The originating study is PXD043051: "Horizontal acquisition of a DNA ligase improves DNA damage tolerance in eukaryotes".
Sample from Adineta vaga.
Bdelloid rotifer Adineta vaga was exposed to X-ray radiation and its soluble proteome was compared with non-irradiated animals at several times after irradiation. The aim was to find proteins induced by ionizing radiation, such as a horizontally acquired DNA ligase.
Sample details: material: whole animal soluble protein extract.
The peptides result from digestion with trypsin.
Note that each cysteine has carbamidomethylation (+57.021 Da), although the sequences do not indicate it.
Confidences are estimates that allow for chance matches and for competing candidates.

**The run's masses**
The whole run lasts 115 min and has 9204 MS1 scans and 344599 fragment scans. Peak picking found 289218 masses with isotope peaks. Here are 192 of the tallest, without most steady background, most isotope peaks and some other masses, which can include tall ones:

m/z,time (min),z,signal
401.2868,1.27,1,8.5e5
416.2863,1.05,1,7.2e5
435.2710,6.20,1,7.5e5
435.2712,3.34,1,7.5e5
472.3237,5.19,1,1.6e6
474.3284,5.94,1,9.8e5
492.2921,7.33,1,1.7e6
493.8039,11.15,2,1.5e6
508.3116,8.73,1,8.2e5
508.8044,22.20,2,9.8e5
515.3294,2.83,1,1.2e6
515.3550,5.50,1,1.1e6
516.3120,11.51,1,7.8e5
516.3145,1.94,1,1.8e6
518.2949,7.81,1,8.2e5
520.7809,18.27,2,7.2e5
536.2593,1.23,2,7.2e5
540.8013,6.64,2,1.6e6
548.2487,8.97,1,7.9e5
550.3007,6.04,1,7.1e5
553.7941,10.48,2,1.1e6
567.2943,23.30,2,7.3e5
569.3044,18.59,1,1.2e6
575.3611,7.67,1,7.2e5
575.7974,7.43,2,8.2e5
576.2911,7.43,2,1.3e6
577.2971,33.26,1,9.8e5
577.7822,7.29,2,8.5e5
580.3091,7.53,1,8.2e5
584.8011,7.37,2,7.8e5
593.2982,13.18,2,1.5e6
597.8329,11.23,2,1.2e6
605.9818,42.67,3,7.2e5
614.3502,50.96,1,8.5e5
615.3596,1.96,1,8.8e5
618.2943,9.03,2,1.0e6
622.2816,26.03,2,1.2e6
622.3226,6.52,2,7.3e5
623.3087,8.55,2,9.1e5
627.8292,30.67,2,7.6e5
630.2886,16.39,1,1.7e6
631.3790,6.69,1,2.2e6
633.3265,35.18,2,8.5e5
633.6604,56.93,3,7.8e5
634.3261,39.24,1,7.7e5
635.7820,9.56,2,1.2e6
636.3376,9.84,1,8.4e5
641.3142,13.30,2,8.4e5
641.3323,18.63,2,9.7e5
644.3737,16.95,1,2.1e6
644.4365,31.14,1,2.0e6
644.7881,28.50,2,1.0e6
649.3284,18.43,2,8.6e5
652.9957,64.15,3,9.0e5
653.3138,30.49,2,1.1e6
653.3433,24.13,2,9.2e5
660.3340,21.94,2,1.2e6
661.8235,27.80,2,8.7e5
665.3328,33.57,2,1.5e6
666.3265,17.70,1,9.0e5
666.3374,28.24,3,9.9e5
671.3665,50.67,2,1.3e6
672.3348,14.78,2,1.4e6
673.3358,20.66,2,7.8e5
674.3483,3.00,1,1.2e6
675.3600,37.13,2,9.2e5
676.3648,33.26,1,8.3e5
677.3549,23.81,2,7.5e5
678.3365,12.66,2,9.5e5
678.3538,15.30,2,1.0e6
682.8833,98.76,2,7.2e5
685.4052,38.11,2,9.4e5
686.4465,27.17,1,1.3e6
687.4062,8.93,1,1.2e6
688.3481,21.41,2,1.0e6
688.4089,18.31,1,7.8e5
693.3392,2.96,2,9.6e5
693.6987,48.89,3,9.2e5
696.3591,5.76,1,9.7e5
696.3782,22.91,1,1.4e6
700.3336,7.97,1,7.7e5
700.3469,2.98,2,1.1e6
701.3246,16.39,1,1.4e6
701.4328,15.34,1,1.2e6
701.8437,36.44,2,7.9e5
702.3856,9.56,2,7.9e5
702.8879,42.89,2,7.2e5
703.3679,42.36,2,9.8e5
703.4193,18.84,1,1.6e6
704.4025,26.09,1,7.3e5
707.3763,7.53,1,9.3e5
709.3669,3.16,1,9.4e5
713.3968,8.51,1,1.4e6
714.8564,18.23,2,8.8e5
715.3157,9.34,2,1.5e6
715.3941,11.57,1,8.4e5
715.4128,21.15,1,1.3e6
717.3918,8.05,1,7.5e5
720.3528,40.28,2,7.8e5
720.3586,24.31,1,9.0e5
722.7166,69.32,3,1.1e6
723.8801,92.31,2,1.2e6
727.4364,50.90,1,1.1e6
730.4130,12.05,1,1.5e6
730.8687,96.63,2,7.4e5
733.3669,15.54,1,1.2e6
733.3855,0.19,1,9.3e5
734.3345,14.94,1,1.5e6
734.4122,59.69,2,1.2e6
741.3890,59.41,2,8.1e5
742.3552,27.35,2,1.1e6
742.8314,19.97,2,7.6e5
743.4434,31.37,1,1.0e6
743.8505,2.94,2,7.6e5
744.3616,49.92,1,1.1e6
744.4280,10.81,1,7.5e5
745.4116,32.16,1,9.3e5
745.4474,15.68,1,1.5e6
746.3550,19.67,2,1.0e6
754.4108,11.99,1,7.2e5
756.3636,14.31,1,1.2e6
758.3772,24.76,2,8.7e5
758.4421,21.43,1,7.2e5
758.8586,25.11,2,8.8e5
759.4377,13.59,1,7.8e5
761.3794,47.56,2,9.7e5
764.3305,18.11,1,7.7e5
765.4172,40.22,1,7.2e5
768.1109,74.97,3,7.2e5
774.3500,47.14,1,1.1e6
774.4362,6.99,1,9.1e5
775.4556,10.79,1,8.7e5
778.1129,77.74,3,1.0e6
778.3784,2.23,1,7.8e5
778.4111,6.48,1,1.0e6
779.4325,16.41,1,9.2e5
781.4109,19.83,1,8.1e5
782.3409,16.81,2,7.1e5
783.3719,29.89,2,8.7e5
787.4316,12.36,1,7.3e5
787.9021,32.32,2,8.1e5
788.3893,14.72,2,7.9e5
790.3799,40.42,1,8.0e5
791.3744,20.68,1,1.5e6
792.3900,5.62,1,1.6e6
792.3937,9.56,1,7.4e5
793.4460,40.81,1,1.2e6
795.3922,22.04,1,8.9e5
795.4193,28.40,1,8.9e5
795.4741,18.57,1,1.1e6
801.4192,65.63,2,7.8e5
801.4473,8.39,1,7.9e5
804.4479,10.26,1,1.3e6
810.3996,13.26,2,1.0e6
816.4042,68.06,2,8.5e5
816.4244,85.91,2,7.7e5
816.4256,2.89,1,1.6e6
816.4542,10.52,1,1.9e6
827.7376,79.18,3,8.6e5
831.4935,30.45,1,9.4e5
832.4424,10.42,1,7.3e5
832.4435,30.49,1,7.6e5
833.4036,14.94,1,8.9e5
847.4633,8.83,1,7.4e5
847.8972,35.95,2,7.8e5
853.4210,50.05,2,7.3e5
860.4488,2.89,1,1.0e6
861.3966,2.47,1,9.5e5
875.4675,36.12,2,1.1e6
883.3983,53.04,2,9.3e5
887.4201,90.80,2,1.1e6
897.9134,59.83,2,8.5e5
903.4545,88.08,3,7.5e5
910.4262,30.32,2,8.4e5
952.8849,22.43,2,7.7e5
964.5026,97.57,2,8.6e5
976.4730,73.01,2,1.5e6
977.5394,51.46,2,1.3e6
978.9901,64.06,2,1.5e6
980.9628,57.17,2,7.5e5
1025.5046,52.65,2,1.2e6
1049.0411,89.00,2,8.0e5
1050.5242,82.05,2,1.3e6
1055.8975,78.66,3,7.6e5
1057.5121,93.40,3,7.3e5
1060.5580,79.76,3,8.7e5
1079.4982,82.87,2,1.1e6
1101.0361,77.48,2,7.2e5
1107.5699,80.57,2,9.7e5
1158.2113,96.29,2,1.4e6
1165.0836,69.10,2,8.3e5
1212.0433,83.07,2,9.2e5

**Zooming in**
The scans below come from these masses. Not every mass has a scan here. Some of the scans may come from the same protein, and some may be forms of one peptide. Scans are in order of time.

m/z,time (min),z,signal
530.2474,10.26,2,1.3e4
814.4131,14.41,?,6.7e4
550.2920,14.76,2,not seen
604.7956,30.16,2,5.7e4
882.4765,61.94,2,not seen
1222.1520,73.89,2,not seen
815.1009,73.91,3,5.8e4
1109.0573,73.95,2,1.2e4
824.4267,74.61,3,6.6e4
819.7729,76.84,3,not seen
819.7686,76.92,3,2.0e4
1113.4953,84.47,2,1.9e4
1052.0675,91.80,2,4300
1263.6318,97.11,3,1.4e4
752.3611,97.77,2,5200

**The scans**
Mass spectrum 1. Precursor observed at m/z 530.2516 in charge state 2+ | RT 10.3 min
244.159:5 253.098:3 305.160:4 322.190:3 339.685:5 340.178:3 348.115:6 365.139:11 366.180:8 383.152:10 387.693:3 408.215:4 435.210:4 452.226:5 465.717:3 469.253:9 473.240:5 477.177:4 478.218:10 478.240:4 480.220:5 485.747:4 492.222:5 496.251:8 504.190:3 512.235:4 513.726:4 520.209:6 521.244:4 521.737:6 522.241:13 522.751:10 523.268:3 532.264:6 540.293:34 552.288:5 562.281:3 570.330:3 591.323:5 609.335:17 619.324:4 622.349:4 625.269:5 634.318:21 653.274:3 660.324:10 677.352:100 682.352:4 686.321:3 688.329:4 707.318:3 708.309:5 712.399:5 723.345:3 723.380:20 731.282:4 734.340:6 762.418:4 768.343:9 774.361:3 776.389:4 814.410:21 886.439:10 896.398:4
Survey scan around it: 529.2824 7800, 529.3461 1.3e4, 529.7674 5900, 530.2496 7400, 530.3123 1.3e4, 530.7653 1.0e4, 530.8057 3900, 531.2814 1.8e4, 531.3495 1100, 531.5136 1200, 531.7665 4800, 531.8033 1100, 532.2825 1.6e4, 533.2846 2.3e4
Proposed sequence: NMHHAFFR
Est. probability: 99%
Runners-up: none
From: D-lactate dehydrogenase (IZO911_LOCUS5984, A0A813RQ22, Adineta steineri)
Identified fragments:
  305.160 y(2)-NH3
  322.190 y(2)
  365.139 b(3)-H2O
  366.180 int(AFF)
  383.152 b(3)
  452.226 y(3)-NH3
  469.253 y(3)
  520.209 b(4)
  521.244 prec-H2O^2
  521.737 prec-NH3^2
  523.268 y(4)-NH3
  540.293 y(4)
  660.324 y(5)-NH3
  677.352 y(5)
  814.410 y(6)

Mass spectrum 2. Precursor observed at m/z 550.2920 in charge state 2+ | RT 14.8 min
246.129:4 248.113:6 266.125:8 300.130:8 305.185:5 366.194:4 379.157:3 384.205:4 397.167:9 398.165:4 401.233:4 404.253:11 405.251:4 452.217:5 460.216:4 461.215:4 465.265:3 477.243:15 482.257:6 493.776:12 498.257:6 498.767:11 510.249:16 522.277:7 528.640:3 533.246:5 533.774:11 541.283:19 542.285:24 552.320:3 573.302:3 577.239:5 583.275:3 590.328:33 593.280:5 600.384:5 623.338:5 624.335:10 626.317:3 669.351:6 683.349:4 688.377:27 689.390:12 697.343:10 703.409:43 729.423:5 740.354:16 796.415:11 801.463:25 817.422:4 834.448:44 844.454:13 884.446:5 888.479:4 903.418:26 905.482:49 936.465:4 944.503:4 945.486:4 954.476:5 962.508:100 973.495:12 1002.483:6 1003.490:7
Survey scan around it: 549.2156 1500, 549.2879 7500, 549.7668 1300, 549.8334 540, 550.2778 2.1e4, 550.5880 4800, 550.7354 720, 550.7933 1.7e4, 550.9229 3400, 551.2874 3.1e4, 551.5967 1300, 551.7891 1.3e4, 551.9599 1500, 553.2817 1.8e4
Proposed sequence: HGAMLINTSR
Est. probability: 99%
Runners-up: none
From: D-lactate dehydrogenase (IZO911_LOCUS5984, A0A813RQ22, Adineta steineri)
Identified fragments:
  248.113 b(3)-H2O
  266.125 b(3)
  379.157 b(4)-H2O
  397.167 b(4)
  460.216 y(4)-NH3
  477.243 y(4)
  482.257 a(5)
  510.249 b(5)
  541.283 prec-H2O^2
  573.302 y(5)-NH3
  590.328 y(5)
  623.338 b(6)
  703.409 y(6)
  817.422 y(7)-NH3
  834.448 y(7)
  905.482 y(8)
  944.503 y(9)-H2O
  945.486 y(9)-NH3
  962.508 y(9)

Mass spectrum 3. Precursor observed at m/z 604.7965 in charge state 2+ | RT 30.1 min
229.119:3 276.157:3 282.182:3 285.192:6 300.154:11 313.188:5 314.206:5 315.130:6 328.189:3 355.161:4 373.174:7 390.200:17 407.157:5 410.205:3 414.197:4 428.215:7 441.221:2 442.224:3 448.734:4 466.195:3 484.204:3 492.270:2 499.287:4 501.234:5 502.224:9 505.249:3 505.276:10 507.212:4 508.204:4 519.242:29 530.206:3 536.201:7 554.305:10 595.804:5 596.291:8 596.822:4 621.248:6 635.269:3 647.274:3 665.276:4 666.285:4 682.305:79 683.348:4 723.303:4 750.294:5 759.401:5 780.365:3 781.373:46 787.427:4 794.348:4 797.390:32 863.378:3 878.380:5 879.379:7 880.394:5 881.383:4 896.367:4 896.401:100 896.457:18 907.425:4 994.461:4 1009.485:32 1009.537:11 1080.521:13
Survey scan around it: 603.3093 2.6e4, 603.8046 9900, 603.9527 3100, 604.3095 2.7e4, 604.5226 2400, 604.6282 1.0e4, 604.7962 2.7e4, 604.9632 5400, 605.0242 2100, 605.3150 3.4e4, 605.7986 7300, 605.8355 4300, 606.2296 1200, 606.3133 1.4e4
Proposed sequence: GAALDVYENEK
Est. probability: 99%
Runners-up: none
From: D-lactate dehydrogenase (IZO911_LOCUS5984, A0A813RQ22, Adineta steineri)
Identified fragments:
  229.119 int(LD)
  276.157 y(2)
  285.192 a(4)
  300.154 int(ALD)
  313.188 b(4)
  328.189 int(LDV)
  373.174 y(3)-NH3
  390.200 y(3)
  407.157 int(YEN)
  410.205 b(5)-H2O
  428.215 b(5)
  501.234 y(4)-H2O
  505.249 y(8)^2
  507.212 int(DVYE)
  519.242 y(4)
  536.201 int(YENE)
  665.276 y(5)-NH3
  682.305 y(5)
  781.373 y(6)
  879.379 y(7)-NH3
  896.401 y(7)
  1009.485 y(8)
  1080.521 y(9)

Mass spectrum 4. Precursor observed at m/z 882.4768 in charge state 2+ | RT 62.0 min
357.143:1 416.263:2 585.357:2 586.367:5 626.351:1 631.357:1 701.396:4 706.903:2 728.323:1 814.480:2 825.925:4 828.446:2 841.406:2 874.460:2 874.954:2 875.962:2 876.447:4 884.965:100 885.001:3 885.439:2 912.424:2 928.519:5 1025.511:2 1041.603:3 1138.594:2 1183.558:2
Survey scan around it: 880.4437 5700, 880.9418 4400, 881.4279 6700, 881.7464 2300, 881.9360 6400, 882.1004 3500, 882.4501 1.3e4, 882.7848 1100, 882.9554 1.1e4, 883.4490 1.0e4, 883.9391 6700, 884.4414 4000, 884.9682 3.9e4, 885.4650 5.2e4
Proposed sequence: LTQSPVIPSTNNSHLR
Est. probability: 80%
Runners-up: none
From: Protein kinase domain-containing protein (BJG266_LOCUS6376, A0A814MEN4, Adineta steineri), if the peptide is right
Identified fragments:
  626.351 b(6)
  825.925 y(15)^2
  1025.511 y(9)
  1138.594 b(11)

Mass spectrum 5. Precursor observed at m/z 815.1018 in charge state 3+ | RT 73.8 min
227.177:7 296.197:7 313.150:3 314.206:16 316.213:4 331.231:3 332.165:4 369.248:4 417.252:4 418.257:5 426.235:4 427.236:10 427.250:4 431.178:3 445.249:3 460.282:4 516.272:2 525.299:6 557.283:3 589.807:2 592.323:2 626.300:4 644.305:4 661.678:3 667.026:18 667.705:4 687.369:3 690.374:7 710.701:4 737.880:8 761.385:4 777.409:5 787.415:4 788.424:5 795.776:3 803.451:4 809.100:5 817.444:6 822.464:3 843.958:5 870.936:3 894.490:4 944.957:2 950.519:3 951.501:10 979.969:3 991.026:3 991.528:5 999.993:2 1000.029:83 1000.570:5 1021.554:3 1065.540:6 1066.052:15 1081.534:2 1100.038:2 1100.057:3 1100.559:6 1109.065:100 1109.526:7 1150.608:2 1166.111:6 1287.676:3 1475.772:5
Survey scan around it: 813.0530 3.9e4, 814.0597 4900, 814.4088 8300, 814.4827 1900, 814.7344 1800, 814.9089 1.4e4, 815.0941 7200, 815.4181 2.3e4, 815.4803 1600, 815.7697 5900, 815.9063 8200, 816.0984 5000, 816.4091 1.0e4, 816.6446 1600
Proposed sequence: LISMPNTIVTSHQAFLTEEALK
Est. probability: 99%
Runners-up: none
From: D-lactate dehydrogenase (IZO911_LOCUS5984, A0A813RQ22, Adineta steineri)
Identified fragments:
  227.177 b(2)
  296.197 b(3)-H2O
  313.150 int(PNT)
  314.206 b(3)
  331.231 y(3)
  332.165 int(ISM)
  417.252 a(4)
  426.235 int(PNTI)
  427.236 b(4)-H2O
  431.178 int(TEEA)
  445.249 b(4)
  460.282 y(4)
  690.374 y(6)
  710.701 y(19)^3
  737.880 y(13)^2
  777.409 y(21)^3
  787.415 y(14)^2
  803.451 y(7)
  809.100 prec-H2O^3
  843.958 y(15)^2
  894.490 y(16)^2
  950.519 y(8)
  951.501 y(17)^2
  991.026 y(18)-H2O^2
  991.528 y(18)-NH3^2
  1000.029 y(18)^2
  1021.554 y(9)
  1065.540 y(19)^2
  1100.057 y(20)-H2O^2
  1100.559 y(20)-NH3^2
  1109.065 y(20)^2
  1475.772 b(14)-H2O

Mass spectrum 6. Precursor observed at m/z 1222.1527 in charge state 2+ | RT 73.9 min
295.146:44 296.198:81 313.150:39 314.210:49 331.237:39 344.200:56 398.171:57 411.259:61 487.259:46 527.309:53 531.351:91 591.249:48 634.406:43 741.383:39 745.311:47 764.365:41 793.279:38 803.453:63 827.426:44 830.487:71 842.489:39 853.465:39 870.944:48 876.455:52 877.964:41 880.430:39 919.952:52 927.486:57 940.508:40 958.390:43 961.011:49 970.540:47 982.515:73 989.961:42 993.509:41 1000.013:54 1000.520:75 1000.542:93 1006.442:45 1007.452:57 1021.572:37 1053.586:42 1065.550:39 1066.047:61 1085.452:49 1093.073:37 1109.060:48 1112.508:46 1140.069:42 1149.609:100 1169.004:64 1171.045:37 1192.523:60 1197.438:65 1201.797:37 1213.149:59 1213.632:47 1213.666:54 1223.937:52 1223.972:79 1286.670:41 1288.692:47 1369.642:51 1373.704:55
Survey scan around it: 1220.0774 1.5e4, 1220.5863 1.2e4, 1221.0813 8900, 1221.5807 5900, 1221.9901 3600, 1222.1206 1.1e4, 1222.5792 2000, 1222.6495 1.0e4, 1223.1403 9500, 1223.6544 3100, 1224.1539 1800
The same neutral mass as scan 5, at another charge and at about the same time. The peaks in common include that scan's b(3), y(3), y(7), y(9), y(18)^2, y(19)^2 and y(20)^2.
Proposed sequence: LISMPNTIVTSHQAFLTEEALK
Est. probability: 90%
Runners-up: none
From: D-lactate dehydrogenase (IZO911_LOCUS5984, A0A813RQ22, Adineta steineri)
Identified fragments:
  296.198 b(3)-H2O
  313.150 int(PNT)
  314.210 b(3)
  331.237 y(3)
  803.453 y(7)
  853.465 b(8)-NH3
  1000.013 y(18)^2
  1000.520 y(18)^2 isotope
  1021.572 y(9)
  1065.550 y(19)^2
  1066.047 y(19)^2 isotope
  1109.060 y(20)^2
  1140.069 b(21)-H2O^2
  1149.609 y(10)
  1213.149 prec-H2O^2
  1213.632 prec-NH3^2
  1286.670 y(11)
  1373.704 y(12)

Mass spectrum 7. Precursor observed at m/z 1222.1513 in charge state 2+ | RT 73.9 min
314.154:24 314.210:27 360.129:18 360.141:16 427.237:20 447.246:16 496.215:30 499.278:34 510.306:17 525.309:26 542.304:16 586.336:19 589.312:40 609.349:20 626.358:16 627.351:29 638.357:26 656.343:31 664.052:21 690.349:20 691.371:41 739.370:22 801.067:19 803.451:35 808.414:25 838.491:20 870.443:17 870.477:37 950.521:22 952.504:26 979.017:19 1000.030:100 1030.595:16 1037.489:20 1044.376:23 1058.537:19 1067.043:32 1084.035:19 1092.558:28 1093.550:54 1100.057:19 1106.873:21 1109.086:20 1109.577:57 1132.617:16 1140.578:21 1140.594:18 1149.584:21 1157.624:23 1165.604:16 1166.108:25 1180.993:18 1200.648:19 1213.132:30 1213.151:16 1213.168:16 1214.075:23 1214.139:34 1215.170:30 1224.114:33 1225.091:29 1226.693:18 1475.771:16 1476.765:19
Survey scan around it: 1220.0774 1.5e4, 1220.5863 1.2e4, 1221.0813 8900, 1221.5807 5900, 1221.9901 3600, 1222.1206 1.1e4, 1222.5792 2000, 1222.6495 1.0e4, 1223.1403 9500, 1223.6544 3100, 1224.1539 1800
Same precursor as scan 6 and at about the same time. The peaks in common include scan 6's b(3), y(7) and y(18)^2.
Proposed sequence: LISMPNTIVTSHQAFLTEEALK
Est. probability: 99%
Runners-up: none
From: D-lactate dehydrogenase (IZO911_LOCUS5984, A0A813RQ22, Adineta steineri)
Identified fragments:
  314.210 b(3)
  360.141 int(TEE)
  427.237 b(4)-H2O
  542.304 b(5)
  589.312 y(5)
  656.343 b(6)
  739.370 b(7)-H2O
  803.451 y(7)
  870.477 b(8)
  950.521 y(8)
  952.504 b(9)-NH3
  1000.030 y(18)^2
  1084.035 b(20)-NH3^2
  1092.558 b(20)^2
  1100.057 y(20)-H2O^2
  1140.578 b(21)-NH3^2
  1140.594 b(11)-NH3
  1157.624 b(11)
  1165.604 y(21)^2
  1166.108 y(21)^2 isotope
  1213.151 prec-H2O^2
  1475.771 b(14)-H2O
  1476.765 b(14)-NH3

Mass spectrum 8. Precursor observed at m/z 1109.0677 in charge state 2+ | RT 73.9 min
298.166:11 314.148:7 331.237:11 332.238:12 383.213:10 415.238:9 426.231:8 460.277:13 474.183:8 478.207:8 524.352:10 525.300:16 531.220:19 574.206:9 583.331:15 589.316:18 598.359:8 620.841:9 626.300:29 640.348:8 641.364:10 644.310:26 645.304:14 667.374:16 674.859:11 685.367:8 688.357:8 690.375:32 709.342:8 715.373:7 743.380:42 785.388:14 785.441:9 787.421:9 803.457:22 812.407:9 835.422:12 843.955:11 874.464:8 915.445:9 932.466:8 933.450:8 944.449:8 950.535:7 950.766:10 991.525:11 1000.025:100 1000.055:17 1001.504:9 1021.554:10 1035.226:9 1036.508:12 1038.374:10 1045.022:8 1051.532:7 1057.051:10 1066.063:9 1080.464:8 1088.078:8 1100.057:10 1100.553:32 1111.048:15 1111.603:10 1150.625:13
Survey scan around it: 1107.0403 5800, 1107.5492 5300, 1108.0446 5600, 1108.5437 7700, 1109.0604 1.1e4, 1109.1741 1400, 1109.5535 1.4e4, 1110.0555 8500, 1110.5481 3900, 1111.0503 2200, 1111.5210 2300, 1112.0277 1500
Relative to scan 5, this peptide measures about 226.16 Da lighter. The peaks in common include scan 5's y(4), y(6), y(7), y(8), y(9), y(14)^2, y(15)^2 and y(18)^2.
Proposed sequence: SMPNTIVTSHQAFLTEEALK
Est. probability: 99%
Runners-up: none
From: D-lactate dehydrogenase (IZO911_LOCUS5984, A0A813RQ22, Adineta steineri)
Identified fragments:
  331.237 y(3)
  460.277 y(4)
  531.220 b(5)
  589.316 y(5)
  626.300 b(6)-H2O
  644.310 b(6)
  690.375 y(6)
  743.380 b(7)
  785.441 y(7)-H2O
  787.421 y(14)^2
  803.457 y(7)
  843.955 y(15)^2
  950.535 y(8)
  991.525 y(18)-NH3^2
  1000.025 y(18)^2
  1021.554 y(9)
  1057.051 y(19)-NH3^2
  1100.057 prec-H2O^2
  1100.553 prec-NH3^2

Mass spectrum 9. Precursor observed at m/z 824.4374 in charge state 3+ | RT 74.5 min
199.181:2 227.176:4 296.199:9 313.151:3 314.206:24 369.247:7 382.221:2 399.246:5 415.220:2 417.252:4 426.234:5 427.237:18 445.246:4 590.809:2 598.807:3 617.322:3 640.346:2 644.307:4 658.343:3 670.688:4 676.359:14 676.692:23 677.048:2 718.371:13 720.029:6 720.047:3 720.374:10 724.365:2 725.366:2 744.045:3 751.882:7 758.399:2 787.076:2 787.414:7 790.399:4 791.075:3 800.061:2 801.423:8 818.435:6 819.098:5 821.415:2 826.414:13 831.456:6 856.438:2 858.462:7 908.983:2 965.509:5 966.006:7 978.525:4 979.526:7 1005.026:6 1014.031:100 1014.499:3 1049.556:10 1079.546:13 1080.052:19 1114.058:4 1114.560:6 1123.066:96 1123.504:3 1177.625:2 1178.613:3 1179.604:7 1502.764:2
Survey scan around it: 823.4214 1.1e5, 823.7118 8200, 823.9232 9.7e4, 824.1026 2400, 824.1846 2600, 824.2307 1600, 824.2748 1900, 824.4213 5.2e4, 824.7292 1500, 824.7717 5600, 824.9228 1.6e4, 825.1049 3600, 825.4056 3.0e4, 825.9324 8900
Proposed sequence: LISMPNTIVTSHQAFLT(+27.99)EEALK
Est. probability: 50%
Runners-up: none
From: D-lactate dehydrogenase (IZO911_LOCUS5984, A0A813RQ22, Adineta steineri), if the peptide is right
Identified fragments:
  199.181 a(2)
  227.176 b(2)
  296.199 b(3)-H2O
  313.151 int(PNT)
  314.206 b(3)
  417.252 a(4)
  426.234 int(PNTI)
  427.237 b(4)-H2O
  445.246 b(4)
  718.371 y(6)
  751.882 y(13)^2
  801.423 y(14)^2
  818.435 prec-H2O^3
  831.456 y(7)
  965.509 y(17)^2
  966.006 y(17)^2 isotope
  978.525 y(8)
  1005.026 y(18)-H2O^2
  1014.031 y(18)^2
  1049.556 y(9)
  1079.546 y(19)^2
  1080.052 y(19)^2 isotope
  1114.058 y(20)-H2O^2
  1114.560 y(20)-NH3^2
  1123.066 y(20)^2
  1177.625 y(10)
  1179.604 y(21)^2
  1502.764 y(13)

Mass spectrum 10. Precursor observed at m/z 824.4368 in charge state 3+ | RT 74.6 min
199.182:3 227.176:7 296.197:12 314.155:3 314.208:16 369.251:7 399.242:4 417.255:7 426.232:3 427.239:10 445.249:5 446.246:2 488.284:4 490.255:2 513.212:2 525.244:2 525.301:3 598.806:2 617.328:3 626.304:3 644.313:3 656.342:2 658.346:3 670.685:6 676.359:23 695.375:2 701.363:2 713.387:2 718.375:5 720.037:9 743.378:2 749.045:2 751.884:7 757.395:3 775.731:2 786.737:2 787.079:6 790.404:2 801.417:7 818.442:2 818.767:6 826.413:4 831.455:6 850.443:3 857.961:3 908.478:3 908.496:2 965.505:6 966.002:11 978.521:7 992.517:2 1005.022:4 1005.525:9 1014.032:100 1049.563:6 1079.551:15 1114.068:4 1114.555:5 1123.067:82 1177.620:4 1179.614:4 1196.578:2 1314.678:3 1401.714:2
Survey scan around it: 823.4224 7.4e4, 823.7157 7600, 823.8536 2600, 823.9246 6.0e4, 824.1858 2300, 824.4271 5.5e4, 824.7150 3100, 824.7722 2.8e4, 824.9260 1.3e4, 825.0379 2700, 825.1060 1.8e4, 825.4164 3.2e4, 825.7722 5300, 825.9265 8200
Relative to scan 6, the neutral mass is about 28.00 Da heavier. Shared peaks include that scan's b(3). Shifted by that mass: scan 6's y(7) to 831.455, y(9) to 1049.563, y(10) to 1177.620, y(11) to 1314.678, y(12) to 1401.714.
Proposed sequence: LISMPNTIVTSHQAFLT(+27.99)EEALK
Est. probability: 55%
Runners-up: none
From: D-lactate dehydrogenase (IZO911_LOCUS5984, A0A813RQ22, Adineta steineri), if the peptide is right
Identified fragments:
  199.182 a(2)
  227.176 b(2)
  296.197 b(3)-H2O
  314.208 b(3)
  417.255 a(4)
  427.239 b(4)-H2O
  445.249 b(4)
  656.342 b(6)
  701.363 y(12)^2
  718.375 y(6)
  720.037 y(19)^3
  743.378 y(13)-NH3^2
  749.045 y(20)^3
  751.884 y(13)^2
  757.395 b(7)
  801.417 y(14)^2
  818.442 prec-H2O^3
  818.767 prec-NH3^3
  831.455 y(7)
  857.961 y(15)^2
  908.478 y(16)^2
  965.505 y(17)^2
  966.002 y(17)^2 isotope
  978.521 y(8)
  1005.022 y(18)-H2O^2
  1005.525 y(18)-NH3^2
  1014.032 y(18)^2
  1049.563 y(9)
  1079.551 y(19)^2
  1114.068 y(20)-H2O^2
  1114.555 y(20)-NH3^2
  1123.067 y(20)^2
  1177.620 y(10)
  1179.614 y(21)^2
  1314.678 y(11)
  1401.714 y(12)

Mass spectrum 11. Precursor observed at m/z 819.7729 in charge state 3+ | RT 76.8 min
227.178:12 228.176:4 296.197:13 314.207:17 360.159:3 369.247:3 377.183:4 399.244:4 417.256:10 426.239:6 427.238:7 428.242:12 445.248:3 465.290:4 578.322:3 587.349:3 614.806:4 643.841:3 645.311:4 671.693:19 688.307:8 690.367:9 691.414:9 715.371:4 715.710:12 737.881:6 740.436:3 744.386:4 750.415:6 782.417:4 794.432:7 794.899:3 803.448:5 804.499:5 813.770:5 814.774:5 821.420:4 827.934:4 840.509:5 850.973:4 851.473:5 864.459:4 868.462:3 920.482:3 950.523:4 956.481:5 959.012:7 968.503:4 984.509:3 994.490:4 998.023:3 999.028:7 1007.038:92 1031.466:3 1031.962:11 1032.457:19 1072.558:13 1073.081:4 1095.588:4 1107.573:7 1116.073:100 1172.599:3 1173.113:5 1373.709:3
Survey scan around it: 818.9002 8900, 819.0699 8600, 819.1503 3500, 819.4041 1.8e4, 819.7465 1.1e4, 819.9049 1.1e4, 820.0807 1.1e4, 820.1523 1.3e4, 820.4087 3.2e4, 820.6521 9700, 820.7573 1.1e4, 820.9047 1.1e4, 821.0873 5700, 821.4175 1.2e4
Proposed sequence: no reliable match

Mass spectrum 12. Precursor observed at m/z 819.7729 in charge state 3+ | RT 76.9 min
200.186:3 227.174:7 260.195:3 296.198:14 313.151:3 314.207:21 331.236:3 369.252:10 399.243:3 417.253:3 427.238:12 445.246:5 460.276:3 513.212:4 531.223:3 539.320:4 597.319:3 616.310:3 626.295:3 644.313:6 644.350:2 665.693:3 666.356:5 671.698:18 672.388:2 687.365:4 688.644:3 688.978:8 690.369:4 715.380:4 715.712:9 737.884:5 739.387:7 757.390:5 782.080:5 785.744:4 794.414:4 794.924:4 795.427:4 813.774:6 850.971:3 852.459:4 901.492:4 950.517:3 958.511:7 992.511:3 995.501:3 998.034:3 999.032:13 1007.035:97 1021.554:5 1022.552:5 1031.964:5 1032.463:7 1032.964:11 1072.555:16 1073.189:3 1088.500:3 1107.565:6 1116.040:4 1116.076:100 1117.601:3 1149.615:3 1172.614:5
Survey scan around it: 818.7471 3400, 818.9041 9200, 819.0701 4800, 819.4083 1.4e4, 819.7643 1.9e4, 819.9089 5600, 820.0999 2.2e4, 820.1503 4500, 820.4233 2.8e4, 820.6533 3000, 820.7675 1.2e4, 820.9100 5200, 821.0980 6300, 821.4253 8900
Proposed sequence: unassigned

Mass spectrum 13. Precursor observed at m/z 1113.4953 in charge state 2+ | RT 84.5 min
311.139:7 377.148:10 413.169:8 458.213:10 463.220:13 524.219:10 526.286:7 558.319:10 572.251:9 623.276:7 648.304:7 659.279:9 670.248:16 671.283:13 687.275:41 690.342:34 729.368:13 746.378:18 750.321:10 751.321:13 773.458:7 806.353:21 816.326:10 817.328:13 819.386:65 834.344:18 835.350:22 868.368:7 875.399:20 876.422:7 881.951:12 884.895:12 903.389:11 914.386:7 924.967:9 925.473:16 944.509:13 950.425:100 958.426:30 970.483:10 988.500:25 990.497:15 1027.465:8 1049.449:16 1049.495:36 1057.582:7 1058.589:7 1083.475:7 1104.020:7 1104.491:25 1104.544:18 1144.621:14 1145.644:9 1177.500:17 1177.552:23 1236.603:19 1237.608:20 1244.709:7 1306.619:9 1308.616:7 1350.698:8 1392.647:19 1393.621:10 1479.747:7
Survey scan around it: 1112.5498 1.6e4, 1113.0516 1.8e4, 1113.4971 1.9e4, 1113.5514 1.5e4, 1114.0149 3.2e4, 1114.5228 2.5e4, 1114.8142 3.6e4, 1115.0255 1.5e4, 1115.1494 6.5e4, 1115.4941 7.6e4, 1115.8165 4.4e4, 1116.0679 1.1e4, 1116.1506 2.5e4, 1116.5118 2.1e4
Proposed sequence: YFFNDFSQQVMEDDTLAR
Est. probability: 99%
Runners-up: none
From: D-lactate dehydrogenase (IZO911_LOCUS5984, A0A813RQ22, Adineta steineri)
Identified fragments:
  311.139 b(2)
  377.148 int(FND)
  458.213 b(3)
  572.251 b(4)
  659.279 a(5)
  670.248 b(5)-NH3
  687.275 b(5)
  690.342 y(6)
  806.353 a(6)
  816.326 b(6)-H2O
  817.328 b(6)-NH3
  819.386 y(7)
  834.344 b(6)
  884.895 y(15)^2
  950.425 y(8)
  958.426 y(16)^2
  1049.449 b(8)
  1049.495 y(9)
  1104.491 prec-H2O^2
  1177.500 b(9)
  1177.552 y(10)
  1392.647 y(12)

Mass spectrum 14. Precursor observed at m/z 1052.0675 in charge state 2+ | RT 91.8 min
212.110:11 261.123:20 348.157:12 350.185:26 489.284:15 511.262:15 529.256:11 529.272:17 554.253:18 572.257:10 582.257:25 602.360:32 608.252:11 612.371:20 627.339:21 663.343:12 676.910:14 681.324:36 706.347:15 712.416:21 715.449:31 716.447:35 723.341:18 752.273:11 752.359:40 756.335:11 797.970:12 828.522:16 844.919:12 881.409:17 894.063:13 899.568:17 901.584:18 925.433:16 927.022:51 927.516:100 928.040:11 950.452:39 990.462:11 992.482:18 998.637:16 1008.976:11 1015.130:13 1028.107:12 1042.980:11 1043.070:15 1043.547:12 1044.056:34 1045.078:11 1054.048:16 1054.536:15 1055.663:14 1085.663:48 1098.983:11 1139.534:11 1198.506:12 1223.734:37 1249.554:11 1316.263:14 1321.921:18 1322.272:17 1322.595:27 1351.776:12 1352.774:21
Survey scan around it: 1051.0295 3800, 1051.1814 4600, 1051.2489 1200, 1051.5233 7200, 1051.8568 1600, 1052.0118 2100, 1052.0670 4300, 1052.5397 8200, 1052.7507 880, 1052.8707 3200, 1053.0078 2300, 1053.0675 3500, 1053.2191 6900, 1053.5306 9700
Proposed sequence: YSPYAVAEHSVALLLSLNR
Est. probability: 99%
Runners-up: none
From: D-lactate dehydrogenase (IZO911_LOCUS5984, A0A813RQ22, Adineta steineri)
Identified fragments:
  348.157 b(3)
  489.284 y(4)
  582.257 b(5)
  602.360 y(5)
  681.324 b(6)
  715.449 y(6)
  752.359 b(7)
  828.522 y(7)
  881.409 b(8)
  899.568 y(8)
  927.022 y(17)^2
  927.516 y(17)^2 isotope
  998.637 y(9)
  1043.070 prec-H2O^2
  1043.547 prec-NH3^2
  1085.663 y(10)
  1351.776 y(12)

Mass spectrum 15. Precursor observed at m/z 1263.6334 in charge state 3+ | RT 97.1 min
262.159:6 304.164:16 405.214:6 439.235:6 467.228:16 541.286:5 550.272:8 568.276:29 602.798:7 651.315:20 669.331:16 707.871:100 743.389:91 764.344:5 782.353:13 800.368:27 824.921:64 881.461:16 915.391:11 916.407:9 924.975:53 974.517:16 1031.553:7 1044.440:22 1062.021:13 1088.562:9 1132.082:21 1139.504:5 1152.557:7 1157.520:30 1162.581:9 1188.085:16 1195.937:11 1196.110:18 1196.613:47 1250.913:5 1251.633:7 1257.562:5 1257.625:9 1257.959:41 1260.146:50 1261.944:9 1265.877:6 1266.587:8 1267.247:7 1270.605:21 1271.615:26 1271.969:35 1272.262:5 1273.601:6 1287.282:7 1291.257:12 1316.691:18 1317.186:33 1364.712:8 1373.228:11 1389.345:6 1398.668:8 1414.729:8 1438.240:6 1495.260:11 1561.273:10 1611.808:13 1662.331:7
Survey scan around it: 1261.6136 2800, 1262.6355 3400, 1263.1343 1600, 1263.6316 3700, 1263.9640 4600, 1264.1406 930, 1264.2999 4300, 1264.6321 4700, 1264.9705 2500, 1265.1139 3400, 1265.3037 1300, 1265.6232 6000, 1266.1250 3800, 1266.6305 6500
Proposed sequence: GFVYTTMDELLQESDVVSLYAPLLESTYHIINK
Est. probability: 90%
Runners-up: none
From: D-lactate dehydrogenase (IZO911_LOCUS5984, A0A813RQ22, Adineta steineri)
Identified fragments:
  304.164 b(3)
  439.235 a(4)
  467.228 b(4)
  550.272 b(5)-H2O
  568.276 b(5)
  651.315 b(6)-H2O
  669.331 b(6)
  782.353 b(7)-H2O
  800.368 b(7)
  915.391 b(8)
  1044.440 b(9)
  1139.504 b(10)-H2O
  1157.520 b(10)
  1162.581 y(30)^3
  1196.110 y(21)^2
  1196.613 y(21)^2 isotope
  1251.633 y(22)-NH3^2
  1257.625 prec-H2O^3
  1257.959 prec-NH3^3
  1260.146 y(22)^2
  1270.605 b(11)
  1271.615 b(11) isotope
  1316.691 y(23)^2
  1317.186 y(23)^2 isotope
  1364.712 y(24)-NH3^2
  1373.228 y(24)^2
  1398.668 b(12)
  1495.260 y(26)^2

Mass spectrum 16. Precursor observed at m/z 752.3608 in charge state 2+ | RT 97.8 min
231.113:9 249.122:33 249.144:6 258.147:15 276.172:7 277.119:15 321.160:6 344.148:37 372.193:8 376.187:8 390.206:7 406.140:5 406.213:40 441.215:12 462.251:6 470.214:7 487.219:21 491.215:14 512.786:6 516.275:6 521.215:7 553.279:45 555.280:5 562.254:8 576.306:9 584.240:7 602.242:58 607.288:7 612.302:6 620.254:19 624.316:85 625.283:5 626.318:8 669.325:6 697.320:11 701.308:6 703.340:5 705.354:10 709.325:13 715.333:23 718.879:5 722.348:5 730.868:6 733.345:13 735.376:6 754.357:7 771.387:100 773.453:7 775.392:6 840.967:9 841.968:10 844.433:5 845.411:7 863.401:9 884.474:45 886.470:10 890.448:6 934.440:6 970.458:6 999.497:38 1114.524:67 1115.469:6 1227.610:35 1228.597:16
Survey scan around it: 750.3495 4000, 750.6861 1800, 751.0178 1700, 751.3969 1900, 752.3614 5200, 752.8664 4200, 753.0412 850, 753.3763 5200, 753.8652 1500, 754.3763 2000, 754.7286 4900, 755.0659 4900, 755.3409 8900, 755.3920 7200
Proposed sequence: EFLDDLFAFMQK
Est. probability: 99%
Runners-up: none
From: Uncharacterized protein (EDS130_LOCUS11124, A0A814BDG3, Adineta ricciae)
Identified fragments:
  249.122 a(2)
  258.147 y(2)-NH3
  277.119 b(2)
  344.148 int(LDD)
  372.193 b(3)-H2O
  376.187 int(FLD)
  390.206 b(3)
  406.213 y(3)
  487.219 b(4)-H2O
  491.215 int(FLDD)
  553.279 y(4)
  602.242 b(5)-H2O
  607.288 y(5)-NH3
  620.254 b(5)
  624.316 y(5)
  715.333 b(6)-H2O
  733.345 b(6)
  754.357 y(6)-NH3
  771.387 y(6)
  884.474 y(7)
  999.497 y(8)
  1114.524 y(9)
  1227.610 y(10)

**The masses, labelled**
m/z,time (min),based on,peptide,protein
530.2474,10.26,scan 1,NMHHAFFR,D-lactate dehydrogenase (A0A813RQ22)
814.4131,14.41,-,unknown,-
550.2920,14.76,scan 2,HGAMLINTSR,D-lactate dehydrogenase (A0A813RQ22)
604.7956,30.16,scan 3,GAALDVYENEK,D-lactate dehydrogenase (A0A813RQ22)
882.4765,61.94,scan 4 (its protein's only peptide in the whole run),LTQSPVIPSTNNSHLR (uncertain),"Protein kinase domain-containing protein (A0A814MEN4), if the peptide is right (rests on one peptide)"
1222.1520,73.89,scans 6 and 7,LISMPNTIVTSHQAFLTEEALK,D-lactate dehydrogenase (A0A813RQ22)
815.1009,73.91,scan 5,LISMPNTIVTSHQAFLTEEALK,D-lactate dehydrogenase (A0A813RQ22)
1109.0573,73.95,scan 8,SMPNTIVTSHQAFLTEEALK,D-lactate dehydrogenase (A0A813RQ22)
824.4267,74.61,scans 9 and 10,LISMPNTIVTSHQAFLT(+27.99)EEALK (uncertain),"D-lactate dehydrogenase (A0A813RQ22), if the peptide is right"
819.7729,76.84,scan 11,unknown,-
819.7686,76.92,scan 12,unknown,-
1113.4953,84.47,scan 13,YFFNDFSQQVMEDDTLAR,D-lactate dehydrogenase (A0A813RQ22)
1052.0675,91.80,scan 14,YSPYAVAEHSVALLLSLNR,D-lactate dehydrogenase (A0A813RQ22)
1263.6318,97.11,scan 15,GFVYTTMDELLQESDVVSLYAPLLESTYHIINK,D-lactate dehydrogenase (A0A813RQ22)
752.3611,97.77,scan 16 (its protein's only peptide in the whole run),EFLDDLFAFMQK,Uncharacterized protein (A0A814BDG3) (rests on one peptide)

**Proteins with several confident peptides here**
- Scans 1, 2, 3, 5, 6, 7, 8, 13, 14 and 15: 8 peptides of D-lactate dehydrogenase (IZO911_LOCUS5984, A0A813RQ22, Adineta steineri). These scans cover residues 109-135, 195-227, 235-244, 264-274 and 276-315 of its 350 residues. Scans 9 and 10 may belong here too.